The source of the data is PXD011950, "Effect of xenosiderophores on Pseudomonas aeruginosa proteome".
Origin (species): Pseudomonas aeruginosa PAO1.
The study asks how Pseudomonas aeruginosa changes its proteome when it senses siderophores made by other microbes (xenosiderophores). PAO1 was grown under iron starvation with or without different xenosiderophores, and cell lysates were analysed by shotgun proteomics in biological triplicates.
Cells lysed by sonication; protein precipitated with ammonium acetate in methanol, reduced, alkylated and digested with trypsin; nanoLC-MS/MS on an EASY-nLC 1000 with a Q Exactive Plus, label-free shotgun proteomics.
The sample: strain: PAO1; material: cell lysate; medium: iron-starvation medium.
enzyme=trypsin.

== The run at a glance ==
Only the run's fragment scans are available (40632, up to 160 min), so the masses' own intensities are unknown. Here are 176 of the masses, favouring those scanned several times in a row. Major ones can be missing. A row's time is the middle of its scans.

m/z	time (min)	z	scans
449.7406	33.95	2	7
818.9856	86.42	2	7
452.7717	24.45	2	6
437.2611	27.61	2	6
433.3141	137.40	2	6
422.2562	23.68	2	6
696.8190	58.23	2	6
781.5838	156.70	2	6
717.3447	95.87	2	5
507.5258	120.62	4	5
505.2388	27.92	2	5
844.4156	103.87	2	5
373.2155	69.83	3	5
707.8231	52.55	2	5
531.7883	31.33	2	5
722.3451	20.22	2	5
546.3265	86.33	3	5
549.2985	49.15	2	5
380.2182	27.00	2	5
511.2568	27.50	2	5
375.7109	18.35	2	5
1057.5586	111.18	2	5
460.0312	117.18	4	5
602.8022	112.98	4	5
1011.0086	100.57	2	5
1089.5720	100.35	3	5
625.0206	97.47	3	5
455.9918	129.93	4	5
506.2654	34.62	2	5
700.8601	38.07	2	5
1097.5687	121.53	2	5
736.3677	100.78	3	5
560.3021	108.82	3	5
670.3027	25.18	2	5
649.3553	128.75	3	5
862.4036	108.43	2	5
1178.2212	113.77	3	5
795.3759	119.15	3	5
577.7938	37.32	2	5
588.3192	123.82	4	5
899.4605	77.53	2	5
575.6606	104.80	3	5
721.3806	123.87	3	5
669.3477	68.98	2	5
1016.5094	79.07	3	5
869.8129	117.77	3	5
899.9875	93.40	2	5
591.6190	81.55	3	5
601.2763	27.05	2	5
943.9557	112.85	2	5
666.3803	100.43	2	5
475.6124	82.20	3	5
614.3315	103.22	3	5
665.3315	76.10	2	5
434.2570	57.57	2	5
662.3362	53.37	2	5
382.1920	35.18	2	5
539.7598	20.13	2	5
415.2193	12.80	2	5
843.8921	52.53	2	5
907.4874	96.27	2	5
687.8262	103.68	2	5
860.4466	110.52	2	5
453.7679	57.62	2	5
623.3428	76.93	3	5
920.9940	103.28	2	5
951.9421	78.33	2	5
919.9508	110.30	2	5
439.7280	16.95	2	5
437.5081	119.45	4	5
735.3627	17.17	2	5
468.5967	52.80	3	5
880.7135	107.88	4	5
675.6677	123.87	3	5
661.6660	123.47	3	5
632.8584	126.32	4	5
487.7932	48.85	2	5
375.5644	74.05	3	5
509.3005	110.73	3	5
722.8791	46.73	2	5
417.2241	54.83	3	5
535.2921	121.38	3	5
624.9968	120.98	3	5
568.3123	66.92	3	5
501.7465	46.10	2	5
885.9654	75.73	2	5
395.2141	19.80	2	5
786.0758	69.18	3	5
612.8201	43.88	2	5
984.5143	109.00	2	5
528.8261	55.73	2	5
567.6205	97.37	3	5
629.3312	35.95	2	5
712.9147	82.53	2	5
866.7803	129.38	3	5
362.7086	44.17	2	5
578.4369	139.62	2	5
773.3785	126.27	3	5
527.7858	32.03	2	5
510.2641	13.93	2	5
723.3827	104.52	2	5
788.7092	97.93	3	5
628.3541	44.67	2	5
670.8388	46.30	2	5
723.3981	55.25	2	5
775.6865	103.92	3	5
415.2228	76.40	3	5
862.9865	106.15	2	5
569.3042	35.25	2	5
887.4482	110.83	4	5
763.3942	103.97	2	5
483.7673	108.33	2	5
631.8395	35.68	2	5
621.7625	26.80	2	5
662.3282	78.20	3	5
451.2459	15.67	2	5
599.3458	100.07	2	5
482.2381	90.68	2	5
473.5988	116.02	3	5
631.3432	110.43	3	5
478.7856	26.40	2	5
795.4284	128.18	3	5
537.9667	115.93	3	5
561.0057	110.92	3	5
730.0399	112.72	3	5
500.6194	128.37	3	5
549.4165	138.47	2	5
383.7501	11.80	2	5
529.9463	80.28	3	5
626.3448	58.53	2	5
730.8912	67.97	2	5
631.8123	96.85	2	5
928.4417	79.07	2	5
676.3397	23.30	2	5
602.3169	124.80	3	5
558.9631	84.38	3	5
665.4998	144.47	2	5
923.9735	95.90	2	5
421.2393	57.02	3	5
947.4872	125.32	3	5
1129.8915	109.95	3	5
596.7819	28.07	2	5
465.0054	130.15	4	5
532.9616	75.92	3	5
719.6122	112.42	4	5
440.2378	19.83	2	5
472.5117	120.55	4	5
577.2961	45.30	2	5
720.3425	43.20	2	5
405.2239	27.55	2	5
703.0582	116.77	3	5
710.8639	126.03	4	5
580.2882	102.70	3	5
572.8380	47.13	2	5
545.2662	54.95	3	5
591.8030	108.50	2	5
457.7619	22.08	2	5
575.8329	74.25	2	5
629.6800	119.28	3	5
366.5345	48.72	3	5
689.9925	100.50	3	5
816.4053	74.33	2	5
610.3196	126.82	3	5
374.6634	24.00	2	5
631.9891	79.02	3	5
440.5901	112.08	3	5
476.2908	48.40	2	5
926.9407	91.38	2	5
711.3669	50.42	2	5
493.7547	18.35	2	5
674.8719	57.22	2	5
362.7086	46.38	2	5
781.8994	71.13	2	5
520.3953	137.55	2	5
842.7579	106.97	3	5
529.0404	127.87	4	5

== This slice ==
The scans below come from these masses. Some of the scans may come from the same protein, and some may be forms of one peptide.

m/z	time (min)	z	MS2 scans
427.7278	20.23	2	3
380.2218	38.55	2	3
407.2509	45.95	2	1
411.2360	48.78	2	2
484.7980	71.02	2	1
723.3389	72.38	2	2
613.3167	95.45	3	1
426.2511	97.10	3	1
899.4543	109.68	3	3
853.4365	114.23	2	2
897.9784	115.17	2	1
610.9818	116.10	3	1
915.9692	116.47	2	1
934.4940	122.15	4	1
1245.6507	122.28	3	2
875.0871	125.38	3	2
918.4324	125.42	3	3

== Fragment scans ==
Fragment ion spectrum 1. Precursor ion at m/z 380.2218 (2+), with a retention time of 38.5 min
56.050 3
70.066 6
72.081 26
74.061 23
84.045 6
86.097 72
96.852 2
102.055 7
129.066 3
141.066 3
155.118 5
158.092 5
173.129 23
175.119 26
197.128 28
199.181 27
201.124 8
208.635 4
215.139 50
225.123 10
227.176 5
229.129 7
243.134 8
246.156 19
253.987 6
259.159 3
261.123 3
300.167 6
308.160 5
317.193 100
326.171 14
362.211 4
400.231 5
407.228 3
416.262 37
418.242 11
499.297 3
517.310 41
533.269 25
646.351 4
Shortlist: {"ELTVAAR": "80%", "something else": "20%"}
Fragment matches:
72.081 imm. V
74.061 imm. T
84.045 imm. E-18
86.097 imm. L/I
102.055 a1
158.092 y1-17
173.129 internal-TV-28
175.119 y1
201.124 internal-TV
208.635 y4^2+
215.139 a2
225.123 b2-18
229.129 y2-17
243.134 b2
246.156 y2
259.159 y5^2+
300.167 y3-17
317.193 y3
326.171 b3-18
416.262 y4
499.297 y5-18
517.310 y5

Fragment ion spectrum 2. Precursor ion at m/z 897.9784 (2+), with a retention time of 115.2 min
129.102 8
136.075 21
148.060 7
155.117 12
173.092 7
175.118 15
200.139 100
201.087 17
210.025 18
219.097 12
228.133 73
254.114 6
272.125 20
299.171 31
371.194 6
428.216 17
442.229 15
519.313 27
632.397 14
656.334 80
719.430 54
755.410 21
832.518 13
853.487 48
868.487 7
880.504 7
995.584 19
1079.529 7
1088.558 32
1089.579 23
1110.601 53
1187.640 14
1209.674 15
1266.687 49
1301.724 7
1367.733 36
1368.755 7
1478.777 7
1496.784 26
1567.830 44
Shortlist: {"NIAETGVDYISIGTLTK": "99%"}
Protein: Nicotinate-nucleotide pyrophosphorylase [carboxylating] (nadC, P30819)
Fragment matches:
129.102 y1-18
136.075 imm. Y
173.092 internal-AE-28
200.139 a2
201.087 internal-AE
228.133 b2
272.125 internal-GVD
299.171 b3
428.216 b4
519.313 y5
632.397 y6
719.430 y7
832.518 y8
995.584 y9
1110.601 y10
1209.674 y11
1266.687 y12
1367.733 y13
1478.777 y14-18
1496.784 y14
1567.830 y15

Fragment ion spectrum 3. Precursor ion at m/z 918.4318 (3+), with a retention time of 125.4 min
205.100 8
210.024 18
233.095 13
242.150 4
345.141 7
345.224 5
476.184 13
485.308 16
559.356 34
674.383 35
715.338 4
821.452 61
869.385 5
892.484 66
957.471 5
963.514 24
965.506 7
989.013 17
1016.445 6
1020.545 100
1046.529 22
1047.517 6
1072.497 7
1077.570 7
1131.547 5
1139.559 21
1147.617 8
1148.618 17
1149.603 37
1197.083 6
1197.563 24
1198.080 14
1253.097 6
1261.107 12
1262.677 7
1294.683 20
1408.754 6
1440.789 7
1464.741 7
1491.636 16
Shortlist: {"MTQDWDAGRLDSDLEGAAFDTLAVR": "99%"}
Protein: O-succinylhomoserine sulfhydrylase (metZ, P55218)
Fragment matches:
205.100 a2
233.095 b2
345.141 internal-TQD
345.224 y3
476.184 b4
559.356 y5
674.383 y6
821.452 y7
892.484 y8
963.514 y9
989.013 y19^2+
1020.545 y10
1046.529 y20^2+
1139.559 y21^2+
1149.603 y11
1197.083 y22^2+
1261.107 y23^2+
1262.677 y12
1464.741 y14
1491.636 b13

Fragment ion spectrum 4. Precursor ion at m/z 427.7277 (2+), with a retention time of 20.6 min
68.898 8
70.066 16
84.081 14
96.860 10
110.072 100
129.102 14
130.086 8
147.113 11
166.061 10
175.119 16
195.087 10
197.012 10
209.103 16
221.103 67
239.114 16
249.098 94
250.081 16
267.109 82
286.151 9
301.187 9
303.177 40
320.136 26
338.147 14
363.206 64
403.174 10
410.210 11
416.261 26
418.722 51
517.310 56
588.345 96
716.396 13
Shortlist: {"EHATIAGR": "99%"}
Protein: Nicotinate-nucleotide pyrophosphorylase [carboxylating] (nadC, P30819)
Fragment matches:
110.072 imm. H
175.119 y1
209.103 internal-HA
239.114 a2
249.098 b2-18
267.109 b2
286.151 y3-17
303.177 y3
320.136 b3-18
338.147 b3
363.206 y7^2+
416.261 y4
418.722 prec-18^2+
517.310 y5
588.345 y6

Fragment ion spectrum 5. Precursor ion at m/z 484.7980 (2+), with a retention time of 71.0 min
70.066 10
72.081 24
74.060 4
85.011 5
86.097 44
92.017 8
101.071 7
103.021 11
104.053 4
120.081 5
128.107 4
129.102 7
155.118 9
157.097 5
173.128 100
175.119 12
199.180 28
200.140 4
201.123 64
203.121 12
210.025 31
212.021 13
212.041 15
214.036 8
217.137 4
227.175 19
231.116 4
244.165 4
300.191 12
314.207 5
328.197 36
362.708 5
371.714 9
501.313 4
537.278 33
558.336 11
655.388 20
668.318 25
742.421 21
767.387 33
Shortlist: {"ILSPGGGVLR": "99%"}
Protein: rRNA methyltransferase (rrmA, Q9I4H6)
Fragment matches:
70.066 imm. P
72.081 imm. V
86.097 imm. L/I
175.119 y1
199.180 a2
227.175 b2
314.207 b3
328.197 y7^2+
362.708 y8-18^2+
371.714 y8^2+
501.313 y5
558.336 y6
655.388 y7
742.421 y8

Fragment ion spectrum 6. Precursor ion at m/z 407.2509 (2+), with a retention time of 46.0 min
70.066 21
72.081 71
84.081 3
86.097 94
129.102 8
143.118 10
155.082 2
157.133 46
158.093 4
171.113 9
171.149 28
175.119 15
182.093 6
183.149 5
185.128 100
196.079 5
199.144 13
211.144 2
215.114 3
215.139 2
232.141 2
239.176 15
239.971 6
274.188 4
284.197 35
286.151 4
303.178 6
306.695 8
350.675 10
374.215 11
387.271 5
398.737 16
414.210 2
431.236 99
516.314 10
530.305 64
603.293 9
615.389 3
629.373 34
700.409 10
Shortlist: {"IAVVGAAGR": "99%"}
Protein: 4-hydroxy-tetrahydrodipicolinate reductase (dapB, P38103)
Fragment matches:
72.081 imm. V
86.097 imm. L/I
143.118 internal-AV-28
157.133 a2
158.093 y1-17
171.113 internal-AV
171.149 internal-VV-28
175.119 y1
185.128 b2
199.144 internal-VV
215.114 y2-17
232.141 y2
284.197 b3
286.151 y3-17
303.178 y3
374.215 y4
398.737 prec-17^2+
414.210 y5-17
431.236 y5
530.305 y6
629.373 y7
700.409 y8

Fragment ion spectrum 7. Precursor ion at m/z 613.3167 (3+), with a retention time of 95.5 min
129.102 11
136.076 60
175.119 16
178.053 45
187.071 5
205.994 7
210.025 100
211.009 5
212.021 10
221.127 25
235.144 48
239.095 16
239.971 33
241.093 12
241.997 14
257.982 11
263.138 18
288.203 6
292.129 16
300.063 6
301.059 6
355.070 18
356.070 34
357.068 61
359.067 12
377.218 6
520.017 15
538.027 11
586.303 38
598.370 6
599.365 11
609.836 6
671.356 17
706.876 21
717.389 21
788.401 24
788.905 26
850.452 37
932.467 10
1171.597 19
Shortlist: {"VYYAGLPSHPQHELAR": "90%"}
Protein: O-succinylhomoserine sulfhydrylase (metZ, P55218)
Fragment matches:
136.076 imm. Y
175.119 y1
235.144 a2
263.138 b2
292.129 internal-YAG
586.303 y10^2+
671.356 y12^2+
706.876 y13^2+
788.401 y14^2+
788.905 y14^2+ M+1
850.452 y7
1171.597 y10

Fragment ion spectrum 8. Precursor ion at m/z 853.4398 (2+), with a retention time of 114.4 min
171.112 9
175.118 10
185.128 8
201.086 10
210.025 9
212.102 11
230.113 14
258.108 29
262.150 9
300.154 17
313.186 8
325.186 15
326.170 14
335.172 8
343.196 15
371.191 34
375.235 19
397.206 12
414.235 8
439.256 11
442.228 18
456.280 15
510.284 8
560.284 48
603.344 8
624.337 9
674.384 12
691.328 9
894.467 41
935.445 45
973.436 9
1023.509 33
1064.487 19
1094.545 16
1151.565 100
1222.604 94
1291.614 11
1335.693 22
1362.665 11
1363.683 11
Shortlist: {"LGEALAGAEGYALDISR": "99%"}
Protein: rRNA methyltransferase (rrmA, Q9I4H6)
Fragment matches:
171.112 b2
175.118 y1
185.128 internal-AL
201.086 internal-EA
258.108 internal-GEA
262.150 y2
300.154 b3
313.186 internal-ALAG
371.191 b4
375.235 y3
603.344 y5
674.384 y6
894.467 y8
1023.509 y9
1094.545 y10
1151.565 y11
1222.604 y12
1335.693 y13
Probably co-isolated: QTIANLEPFMPQGMK, charge 2, m/z 852.93; its peaks: b2 230.113, y3 335.172, b3 343.196, b4 414.235, y5 560.284, y6 691.328, y8 935.445, y9 1064.487, y11 1291.614

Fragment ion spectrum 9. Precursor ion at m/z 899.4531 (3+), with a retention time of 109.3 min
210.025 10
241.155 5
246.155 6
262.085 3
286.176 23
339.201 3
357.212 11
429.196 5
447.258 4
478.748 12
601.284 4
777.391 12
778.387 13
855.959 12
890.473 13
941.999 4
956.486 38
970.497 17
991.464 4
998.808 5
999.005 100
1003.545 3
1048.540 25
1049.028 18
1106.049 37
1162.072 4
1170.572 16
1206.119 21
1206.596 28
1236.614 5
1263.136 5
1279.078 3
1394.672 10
Shortlist: {"TALAEDVGGGDLTAQLIDPQREAEAR": "90%"}
Protein: Nicotinate-nucleotide pyrophosphorylase [carboxylating] (nadC, P30819)
Fragment matches:
246.155 y2
286.176 b3
339.201 b4-18
357.212 b4
429.196 internal-LAED
478.748 y8^2+
601.284 b6
855.959 y15^2+
956.486 y8
970.497 y18^2+
999.005 y19^2+
1048.540 y20^2+
1106.049 y21^2+
1162.072 y22-17^2+
1170.572 y22^2+

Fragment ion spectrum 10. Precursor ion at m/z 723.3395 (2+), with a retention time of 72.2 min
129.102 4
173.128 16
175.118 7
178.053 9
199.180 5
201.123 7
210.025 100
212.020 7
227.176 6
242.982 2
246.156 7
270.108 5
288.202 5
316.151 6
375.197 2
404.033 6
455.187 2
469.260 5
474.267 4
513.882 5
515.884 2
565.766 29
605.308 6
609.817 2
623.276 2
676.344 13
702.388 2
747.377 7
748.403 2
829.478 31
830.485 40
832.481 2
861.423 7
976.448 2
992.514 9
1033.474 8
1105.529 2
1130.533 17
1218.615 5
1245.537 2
Shortlist: {"SLDPGDNAAMVEAR": "99%"}
Protein: rRNA methyltransferase (rrmA, Q9I4H6)
Fragment matches:
173.128 a2
175.118 y1
201.123 b2
246.156 y2
270.108 internal-DPG
316.151 b3
375.197 y3
455.187 internal-PGDNA
474.267 y4
565.766 y11^2+
605.308 y5
623.276 y12^2+
676.344 y6
747.377 y7
861.423 y8
976.448 y9
1033.474 y10
1130.533 y11
1245.537 y12

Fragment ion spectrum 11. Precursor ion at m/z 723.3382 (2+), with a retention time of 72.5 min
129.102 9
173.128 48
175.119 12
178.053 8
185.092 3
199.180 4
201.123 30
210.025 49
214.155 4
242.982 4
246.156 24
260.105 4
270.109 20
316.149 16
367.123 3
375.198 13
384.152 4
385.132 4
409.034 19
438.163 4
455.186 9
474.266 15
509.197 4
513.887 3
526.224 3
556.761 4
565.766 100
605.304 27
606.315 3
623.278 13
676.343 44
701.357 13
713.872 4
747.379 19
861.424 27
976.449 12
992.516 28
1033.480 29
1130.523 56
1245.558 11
Same precursor as scan 10 and at about the same time. Recurring here: that scan's y6, y7, y8, y9, y11, y11^2+, y12 and y12^2+.
Shortlist: {"SLDPGDNAAMVEAR": "99%"}
Protein: rRNA methyltransferase (rrmA, Q9I4H6)
Fragment matches:
173.128 a2
175.119 y1
201.123 b2
246.156 y2
270.109 internal-DPG
316.149 b3
375.198 y3
384.152 internal-PGDN
385.132 internal-DPGD
455.186 internal-PGDNA
474.266 y4
526.224 internal-PGDNAA
556.761 y11-18^2+
565.766 y11^2+
605.304 y5
623.278 y12^2+
676.343 y6
747.379 y7
861.424 y8
976.449 y9
1130.523 y11
1245.558 y12

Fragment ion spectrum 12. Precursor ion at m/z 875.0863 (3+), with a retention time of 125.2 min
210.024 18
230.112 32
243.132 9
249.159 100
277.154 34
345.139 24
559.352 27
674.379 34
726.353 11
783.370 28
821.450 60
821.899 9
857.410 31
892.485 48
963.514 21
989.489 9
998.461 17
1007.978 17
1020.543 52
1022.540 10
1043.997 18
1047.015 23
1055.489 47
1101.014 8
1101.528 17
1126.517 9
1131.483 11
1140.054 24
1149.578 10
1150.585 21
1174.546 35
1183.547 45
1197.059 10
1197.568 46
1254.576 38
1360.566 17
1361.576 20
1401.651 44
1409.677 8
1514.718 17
Shortlist: {"TQDWDAGRLDSDLEGAAFDTLAVR via the M+1 peak": "90%"}
Protein: O-succinylhomoserine sulfhydrylase (metZ, P55218)
Fragment matches:
230.112 b2
345.139 b3
559.352 y5
674.379 y6
821.450 y7
892.485 y8
963.514 y9
1020.543 y10
1149.578 y11
1150.585 y11 M+1
1197.059 y22^2+
1197.568 y22^2+ M+1
1360.566 b12
1361.576 b12 M+1

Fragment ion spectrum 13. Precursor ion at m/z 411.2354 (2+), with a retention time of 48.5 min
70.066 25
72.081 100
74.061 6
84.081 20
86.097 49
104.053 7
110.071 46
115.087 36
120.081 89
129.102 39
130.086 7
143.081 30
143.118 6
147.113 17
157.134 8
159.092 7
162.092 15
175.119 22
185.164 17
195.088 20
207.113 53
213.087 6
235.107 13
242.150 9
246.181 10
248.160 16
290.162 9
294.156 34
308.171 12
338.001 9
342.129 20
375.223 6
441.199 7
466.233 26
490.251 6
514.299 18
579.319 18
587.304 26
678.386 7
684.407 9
Shortlist: {"AAVISMTK via the M+1 peak": "75%", "something else": "25%"}
Protein: Probable short-chain dehydrogenase (PA1828, Q9I2R7), if the peptide is right
Fragment matches:
72.081 imm. V
74.061 imm. T
84.081 imm. K-17
86.097 imm. L/I
104.053 imm. M
115.087 a2
129.102 y1-18
130.086 y1-17
143.081 b2
147.113 y1
242.150 b3
248.160 y2
290.162 y5^2+
466.233 y4
579.319 y5
678.386 y6

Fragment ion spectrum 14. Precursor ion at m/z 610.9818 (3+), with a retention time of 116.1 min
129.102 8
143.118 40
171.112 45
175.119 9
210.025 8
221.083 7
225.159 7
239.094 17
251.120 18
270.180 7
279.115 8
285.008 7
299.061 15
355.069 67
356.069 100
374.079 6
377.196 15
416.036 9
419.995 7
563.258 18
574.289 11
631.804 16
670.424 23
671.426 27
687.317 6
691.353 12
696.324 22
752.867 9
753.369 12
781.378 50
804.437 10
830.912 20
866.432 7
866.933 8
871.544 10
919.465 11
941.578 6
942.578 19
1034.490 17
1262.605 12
Shortlist: {"VAVGLEDLDDLKADMAR": "99%"}
Protein: O-succinylhomoserine sulfhydrylase (metZ, P55218)
Fragment matches:
143.118 a2
171.112 b2
175.119 y1
270.180 b3
377.196 y3
563.258 y5
574.289 y10^2+
631.804 y11^2+
687.317 y12-18^2+
691.353 y6
696.324 y12^2+
752.867 y13^2+
753.369 y13^2+ M+1
781.378 y14^2+
804.437 y7
830.912 y15^2+
866.432 y16^2+
866.933 y16^2+ M+1
919.465 y8
1034.490 y9
1262.605 y11

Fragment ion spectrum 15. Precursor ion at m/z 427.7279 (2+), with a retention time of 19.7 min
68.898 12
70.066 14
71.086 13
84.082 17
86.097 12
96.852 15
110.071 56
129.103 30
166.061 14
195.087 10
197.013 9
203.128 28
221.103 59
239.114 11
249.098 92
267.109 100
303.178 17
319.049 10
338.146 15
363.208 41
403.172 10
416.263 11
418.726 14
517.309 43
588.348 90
Same precursor as scan 4. Shared peaks include that scan's b2, b3, y3, y4, y5, y6 and y7^2+.
Shortlist: {"EHATIAGR": "99%"}
Protein: Nicotinate-nucleotide pyrophosphorylase [carboxylating] (nadC, P30819)
Fragment matches:
86.097 imm. L/I
110.071 imm. H
239.114 a2
249.098 b2-18
267.109 b2
303.178 y3
338.146 b3
363.208 y7^2+
416.263 y4
418.726 prec-18^2+
517.309 y5
588.348 y6

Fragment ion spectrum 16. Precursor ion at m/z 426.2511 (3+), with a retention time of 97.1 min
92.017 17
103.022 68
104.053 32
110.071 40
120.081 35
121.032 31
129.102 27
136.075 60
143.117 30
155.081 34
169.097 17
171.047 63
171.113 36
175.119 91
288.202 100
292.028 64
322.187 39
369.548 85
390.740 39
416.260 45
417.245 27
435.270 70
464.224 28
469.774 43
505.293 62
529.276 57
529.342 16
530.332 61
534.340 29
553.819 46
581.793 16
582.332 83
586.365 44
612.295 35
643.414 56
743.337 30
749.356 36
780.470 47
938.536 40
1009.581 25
Shortlist: {"LGPASAHLLELR": "99%"}
Protein: rRNA methyltransferase (rrmA, Q9I4H6)
Fragment matches:
110.071 imm. H
143.117 a2
155.081 internal-GP
169.097 internal-PA
171.113 b2
175.119 y1
288.202 y2
369.548 y10^3+
390.740 y6^2+
417.245 y3
464.224 internal-PASAH
469.774 y8^2+
505.293 y9^2+
530.332 y4
553.819 y10^2+
582.332 y11^2+
643.414 y5
780.470 y6
938.536 y8
1009.581 y9
Probably co-isolated: KPGDVDMVIFR, charge 3, m/z 426.23; its peaks: y2 322.187, y3 435.270, y4 534.340, b6 612.295, b7 743.337

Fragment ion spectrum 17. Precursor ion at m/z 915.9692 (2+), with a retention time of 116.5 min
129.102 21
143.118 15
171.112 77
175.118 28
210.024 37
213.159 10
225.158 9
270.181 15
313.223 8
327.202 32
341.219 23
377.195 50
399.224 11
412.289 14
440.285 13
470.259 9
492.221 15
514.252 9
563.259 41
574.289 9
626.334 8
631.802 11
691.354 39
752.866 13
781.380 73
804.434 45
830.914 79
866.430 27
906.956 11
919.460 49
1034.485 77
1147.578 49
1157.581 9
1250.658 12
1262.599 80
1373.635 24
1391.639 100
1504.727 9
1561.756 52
Same neutral mass as scan 14, in a different charge state and at about the same time. Recurring here: scan 14's y9, y10^2+, y11, y11^2+, y13^2+, y14^2+, y15^2+ and y16^2+.
Shortlist: {"VAVGLEDLDDLKADMAR": "99%"}
Protein: O-succinylhomoserine sulfhydrylase (metZ, P55218)
Fragment matches:
143.118 a2
171.112 b2
175.118 y1
270.181 b3
313.223 internal-LKA
327.202 b4
341.219 internal-AVGL
377.195 y3
399.224 internal-VGLE
412.289 a5
440.285 b5
492.221 y4
563.259 y5
574.289 y10^2+
626.334 b12-17^2+
631.802 y11^2+
691.354 y6
752.866 y13^2+
781.380 y14^2+
804.434 y7
830.914 y15^2+
866.430 y16^2+
906.956 prec-18^2+
919.460 y8
1034.485 y9
1147.578 y10
1250.658 b12-18
1262.599 y11
1373.635 y12-18
1391.639 y12
1504.727 y13
1561.756 y14

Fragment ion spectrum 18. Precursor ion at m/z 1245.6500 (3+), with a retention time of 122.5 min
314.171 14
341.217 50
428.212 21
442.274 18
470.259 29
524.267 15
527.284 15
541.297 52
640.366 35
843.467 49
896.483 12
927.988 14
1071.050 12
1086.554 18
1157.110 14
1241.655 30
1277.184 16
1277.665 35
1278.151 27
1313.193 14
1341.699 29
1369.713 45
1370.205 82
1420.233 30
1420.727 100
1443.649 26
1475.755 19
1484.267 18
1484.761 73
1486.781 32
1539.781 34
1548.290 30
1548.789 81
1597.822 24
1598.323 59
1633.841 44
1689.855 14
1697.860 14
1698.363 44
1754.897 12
Shortlist: {"NLIEAVQQTGGAAGLTAAVDRPDSTLVGADAGELAGLGR": "90%"}
Protein: 4-hydroxy-tetrahydrodipicolinate reductase (dapB, P38103)
Fragment matches:
314.171 internal-IEA
341.217 b3
428.212 internal-EAVQ
470.259 b4
524.267 b5-17
541.297 b5
640.366 b6
843.467 y9
896.483 b8
927.988 y19^2+
1086.554 y12
1241.655 y26^2+
1369.713 y30^2+
1370.205 y30^2+ M+1
1420.233 y31^2+
1475.755 y32-17^2+
1484.267 y32^2+
1486.781 y16
1539.781 y33-17^2+
1548.290 y33^2+
1548.789 y33^2+ M+1
1597.822 y34^2+
1598.323 y34^2+ M+1
1697.860 y36^2+
1698.363 y36^2+ M+1

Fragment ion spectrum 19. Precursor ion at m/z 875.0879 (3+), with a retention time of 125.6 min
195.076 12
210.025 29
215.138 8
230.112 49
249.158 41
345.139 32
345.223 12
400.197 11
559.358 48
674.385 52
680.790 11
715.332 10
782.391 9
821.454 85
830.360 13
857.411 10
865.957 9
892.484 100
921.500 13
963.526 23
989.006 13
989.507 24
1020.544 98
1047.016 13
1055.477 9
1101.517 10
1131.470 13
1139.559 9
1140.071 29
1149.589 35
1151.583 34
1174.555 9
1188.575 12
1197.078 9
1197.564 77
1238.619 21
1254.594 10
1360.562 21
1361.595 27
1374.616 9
Shortlist: {"TQDWDAGRLDSDLEGAAFDTLAVR via the M+1 peak": "99%"}
Protein: O-succinylhomoserine sulfhydrylase (metZ, P55218)
Fragment matches:
215.138 internal-TL
230.112 b2
345.139 b3
345.223 y3
559.358 y5
674.385 y6
680.790 b12^2+
821.454 y7
830.360 b15^2+
892.484 y8
963.526 y9
989.006 y19^2+
989.507 y19^2+ M+1
1020.544 y10
1139.559 y21^2+
1140.071 y21^2+ M+1
1149.589 y11
1188.575 y22-17^2+
1197.078 y22^2+
1360.562 b12

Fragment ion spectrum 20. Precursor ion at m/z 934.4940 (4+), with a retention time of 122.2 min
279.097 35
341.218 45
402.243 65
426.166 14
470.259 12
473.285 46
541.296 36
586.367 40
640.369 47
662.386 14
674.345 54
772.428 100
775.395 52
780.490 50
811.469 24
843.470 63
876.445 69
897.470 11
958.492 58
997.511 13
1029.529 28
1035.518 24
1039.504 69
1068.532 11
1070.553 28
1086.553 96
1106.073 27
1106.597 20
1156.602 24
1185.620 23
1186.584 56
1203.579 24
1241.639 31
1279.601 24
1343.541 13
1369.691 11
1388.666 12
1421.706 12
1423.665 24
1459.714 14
Same neutral mass as scan 18, at another charge and at about the same time. Recurring here: scan 18's b3, b4, b5, b6, y9, y12, y26^2+ and y30^2+.
Shortlist: {"NLIEAVQQTGGAAGLTAAVDRPDSTLVGADAGELAGLGR": "90%"}
Protein: 4-hydroxy-tetrahydrodipicolinate reductase (dapB, P38103)
Fragment matches:
341.218 b3
402.243 y4
470.259 b4
473.285 y5
541.296 b5
586.367 y6
640.369 b6
772.428 y8
843.470 y9
958.492 y10
1029.529 y11
1068.532 y12-18
1070.553 y22^2+
1086.553 y12
1106.073 y23^2+
1156.602 y24^2+
1185.620 y13
1241.639 y26^2+
1369.691 y30^2+

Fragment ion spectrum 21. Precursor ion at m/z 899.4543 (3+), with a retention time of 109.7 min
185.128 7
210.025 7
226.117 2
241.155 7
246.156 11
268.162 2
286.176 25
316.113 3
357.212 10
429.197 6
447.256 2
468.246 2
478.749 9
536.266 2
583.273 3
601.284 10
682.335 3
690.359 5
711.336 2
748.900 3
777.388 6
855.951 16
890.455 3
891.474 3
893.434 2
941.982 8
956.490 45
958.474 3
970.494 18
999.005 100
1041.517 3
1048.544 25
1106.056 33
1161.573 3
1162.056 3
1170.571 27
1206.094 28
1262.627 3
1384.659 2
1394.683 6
Same precursor as scan 9 and at about the same time. Recurring here: that scan's y8, y8^2+, y15^2+, y18^2+, y19^2+, y20^2+, y21^2+ and y22^2+.
Shortlist: {"TALAEDVGGGDLTAQLIDPQREAEAR": "99%"}
Protein: Nicotinate-nucleotide pyrophosphorylase [carboxylating] (nadC, P30819)
Fragment matches:
185.128 internal-AL
226.117 internal-PQ
246.156 y2
268.162 b3-18
286.176 b3
316.113 internal-AED
357.212 b4
429.197 internal-LAED
468.246 b5-18
478.749 y8^2+
536.266 y9^2+
583.273 b6-18
601.284 b6
682.335 b7-18
711.336 internal-PQREAE
748.900 y13^2+
855.951 y15^2+
941.982 y17^2+
956.490 y8
970.494 y18^2+
999.005 y19^2+
1048.544 y20^2+
1106.056 y21^2+
1161.573 b23^2+
1162.056 y22-17^2+
1170.571 y22^2+
1206.094 y23^2+
1262.627 y24^2+

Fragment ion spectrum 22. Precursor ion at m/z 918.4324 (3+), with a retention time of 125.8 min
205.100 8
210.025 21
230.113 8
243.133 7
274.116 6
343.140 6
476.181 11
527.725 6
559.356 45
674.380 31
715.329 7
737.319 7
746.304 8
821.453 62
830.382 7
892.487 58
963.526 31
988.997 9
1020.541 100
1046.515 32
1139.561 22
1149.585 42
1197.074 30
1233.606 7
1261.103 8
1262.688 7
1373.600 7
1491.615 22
The same precursor as scan 3 and at about the same time. Shared peaks include that scan's y10, y11, y12, y19^2+, y20^2+, y21^2+, y22^2+ and y23^2+.
Shortlist: {"MTQDWDAGRLDSDLEGAAFDTLAVR": "99%"}
Protein: O-succinylhomoserine sulfhydrylase (metZ, P55218)
Fragment matches:
205.100 a2
230.113 internal-TQ
243.133 internal-LE
343.140 b3-18
476.181 b4
559.356 y5
674.380 y6
737.319 b13-18^2+
746.304 b13^2+
821.453 y7
892.487 y8
963.526 y9
988.997 y19^2+
1020.541 y10
1046.515 y20^2+
1139.561 y21^2+
1149.585 y11
1197.074 y22^2+
1261.103 y23^2+
1262.688 y12
1491.615 b13

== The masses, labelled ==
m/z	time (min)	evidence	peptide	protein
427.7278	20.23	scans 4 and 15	EHATIAGR	nadC
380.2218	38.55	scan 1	ELTVAAR (uncertain)	-
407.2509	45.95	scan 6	IAVVGAAGR	dapB
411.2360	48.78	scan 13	AAVISMTK via the M+1 peak (uncertain)	Probable short-chain dehydrogenase (Q9I2R7), if the peptide is right
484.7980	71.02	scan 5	ILSPGGGVLR	rrmA
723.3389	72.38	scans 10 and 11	SLDPGDNAAMVEAR	rrmA
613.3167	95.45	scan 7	VYYAGLPSHPQHELAR	metZ
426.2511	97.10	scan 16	LGPASAHLLELR	rrmA
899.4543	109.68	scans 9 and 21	TALAEDVGGGDLTAQLIDPQREAEAR	nadC
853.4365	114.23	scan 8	LGEALAGAEGYALDISR	rrmA
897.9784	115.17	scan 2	NIAETGVDYISIGTLTK	nadC
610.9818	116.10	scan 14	VAVGLEDLDDLKADMAR	metZ
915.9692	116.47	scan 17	VAVGLEDLDDLKADMAR	metZ
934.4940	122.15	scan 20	NLIEAVQQTGGAAGLTAAVDRPDSTLVGADAGELAGLGR	dapB
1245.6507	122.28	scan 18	NLIEAVQQTGGAAGLTAAVDRPDSTLVGADAGELAGLGR	dapB
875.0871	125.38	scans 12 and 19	TQDWDAGRLDSDLEGAAFDTLAVR via the M+1 peak	metZ
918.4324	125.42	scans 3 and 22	MTQDWDAGRLDSDLEGAAFDTLAVR	metZ

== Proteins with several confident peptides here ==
- Scans 2, 4, 9, 15 and 21: 3 peptides of Nicotinate-nucleotide pyrophosphorylase [carboxylating] (nadC, P30819). These scans cover residues 19-44, 49-56 and 253-269 of its 282 residues.
- Scans 3, 7, 12, 14, 17, 19 and 22: 4 peptides of O-succinylhomoserine sulfhydrylase (metZ, P55218). These scans cover residues 1-25, 295-310 and 382-398 of its 403 residues.
- Scans 5, 8, 10, 11 and 16: 4 peptides of rRNA methyltransferase (rrmA, Q9I4H6). These scans cover residues 44-57, 99-115 and 163-184 of its 267 residues.
- Scans 6, 18 and 20: 2 peptides of 4-hydroxy-tetrahydrodipicolinate reductase (dapB, P38103). These scans cover residues 4-12 and 16-54 of its 268 residues.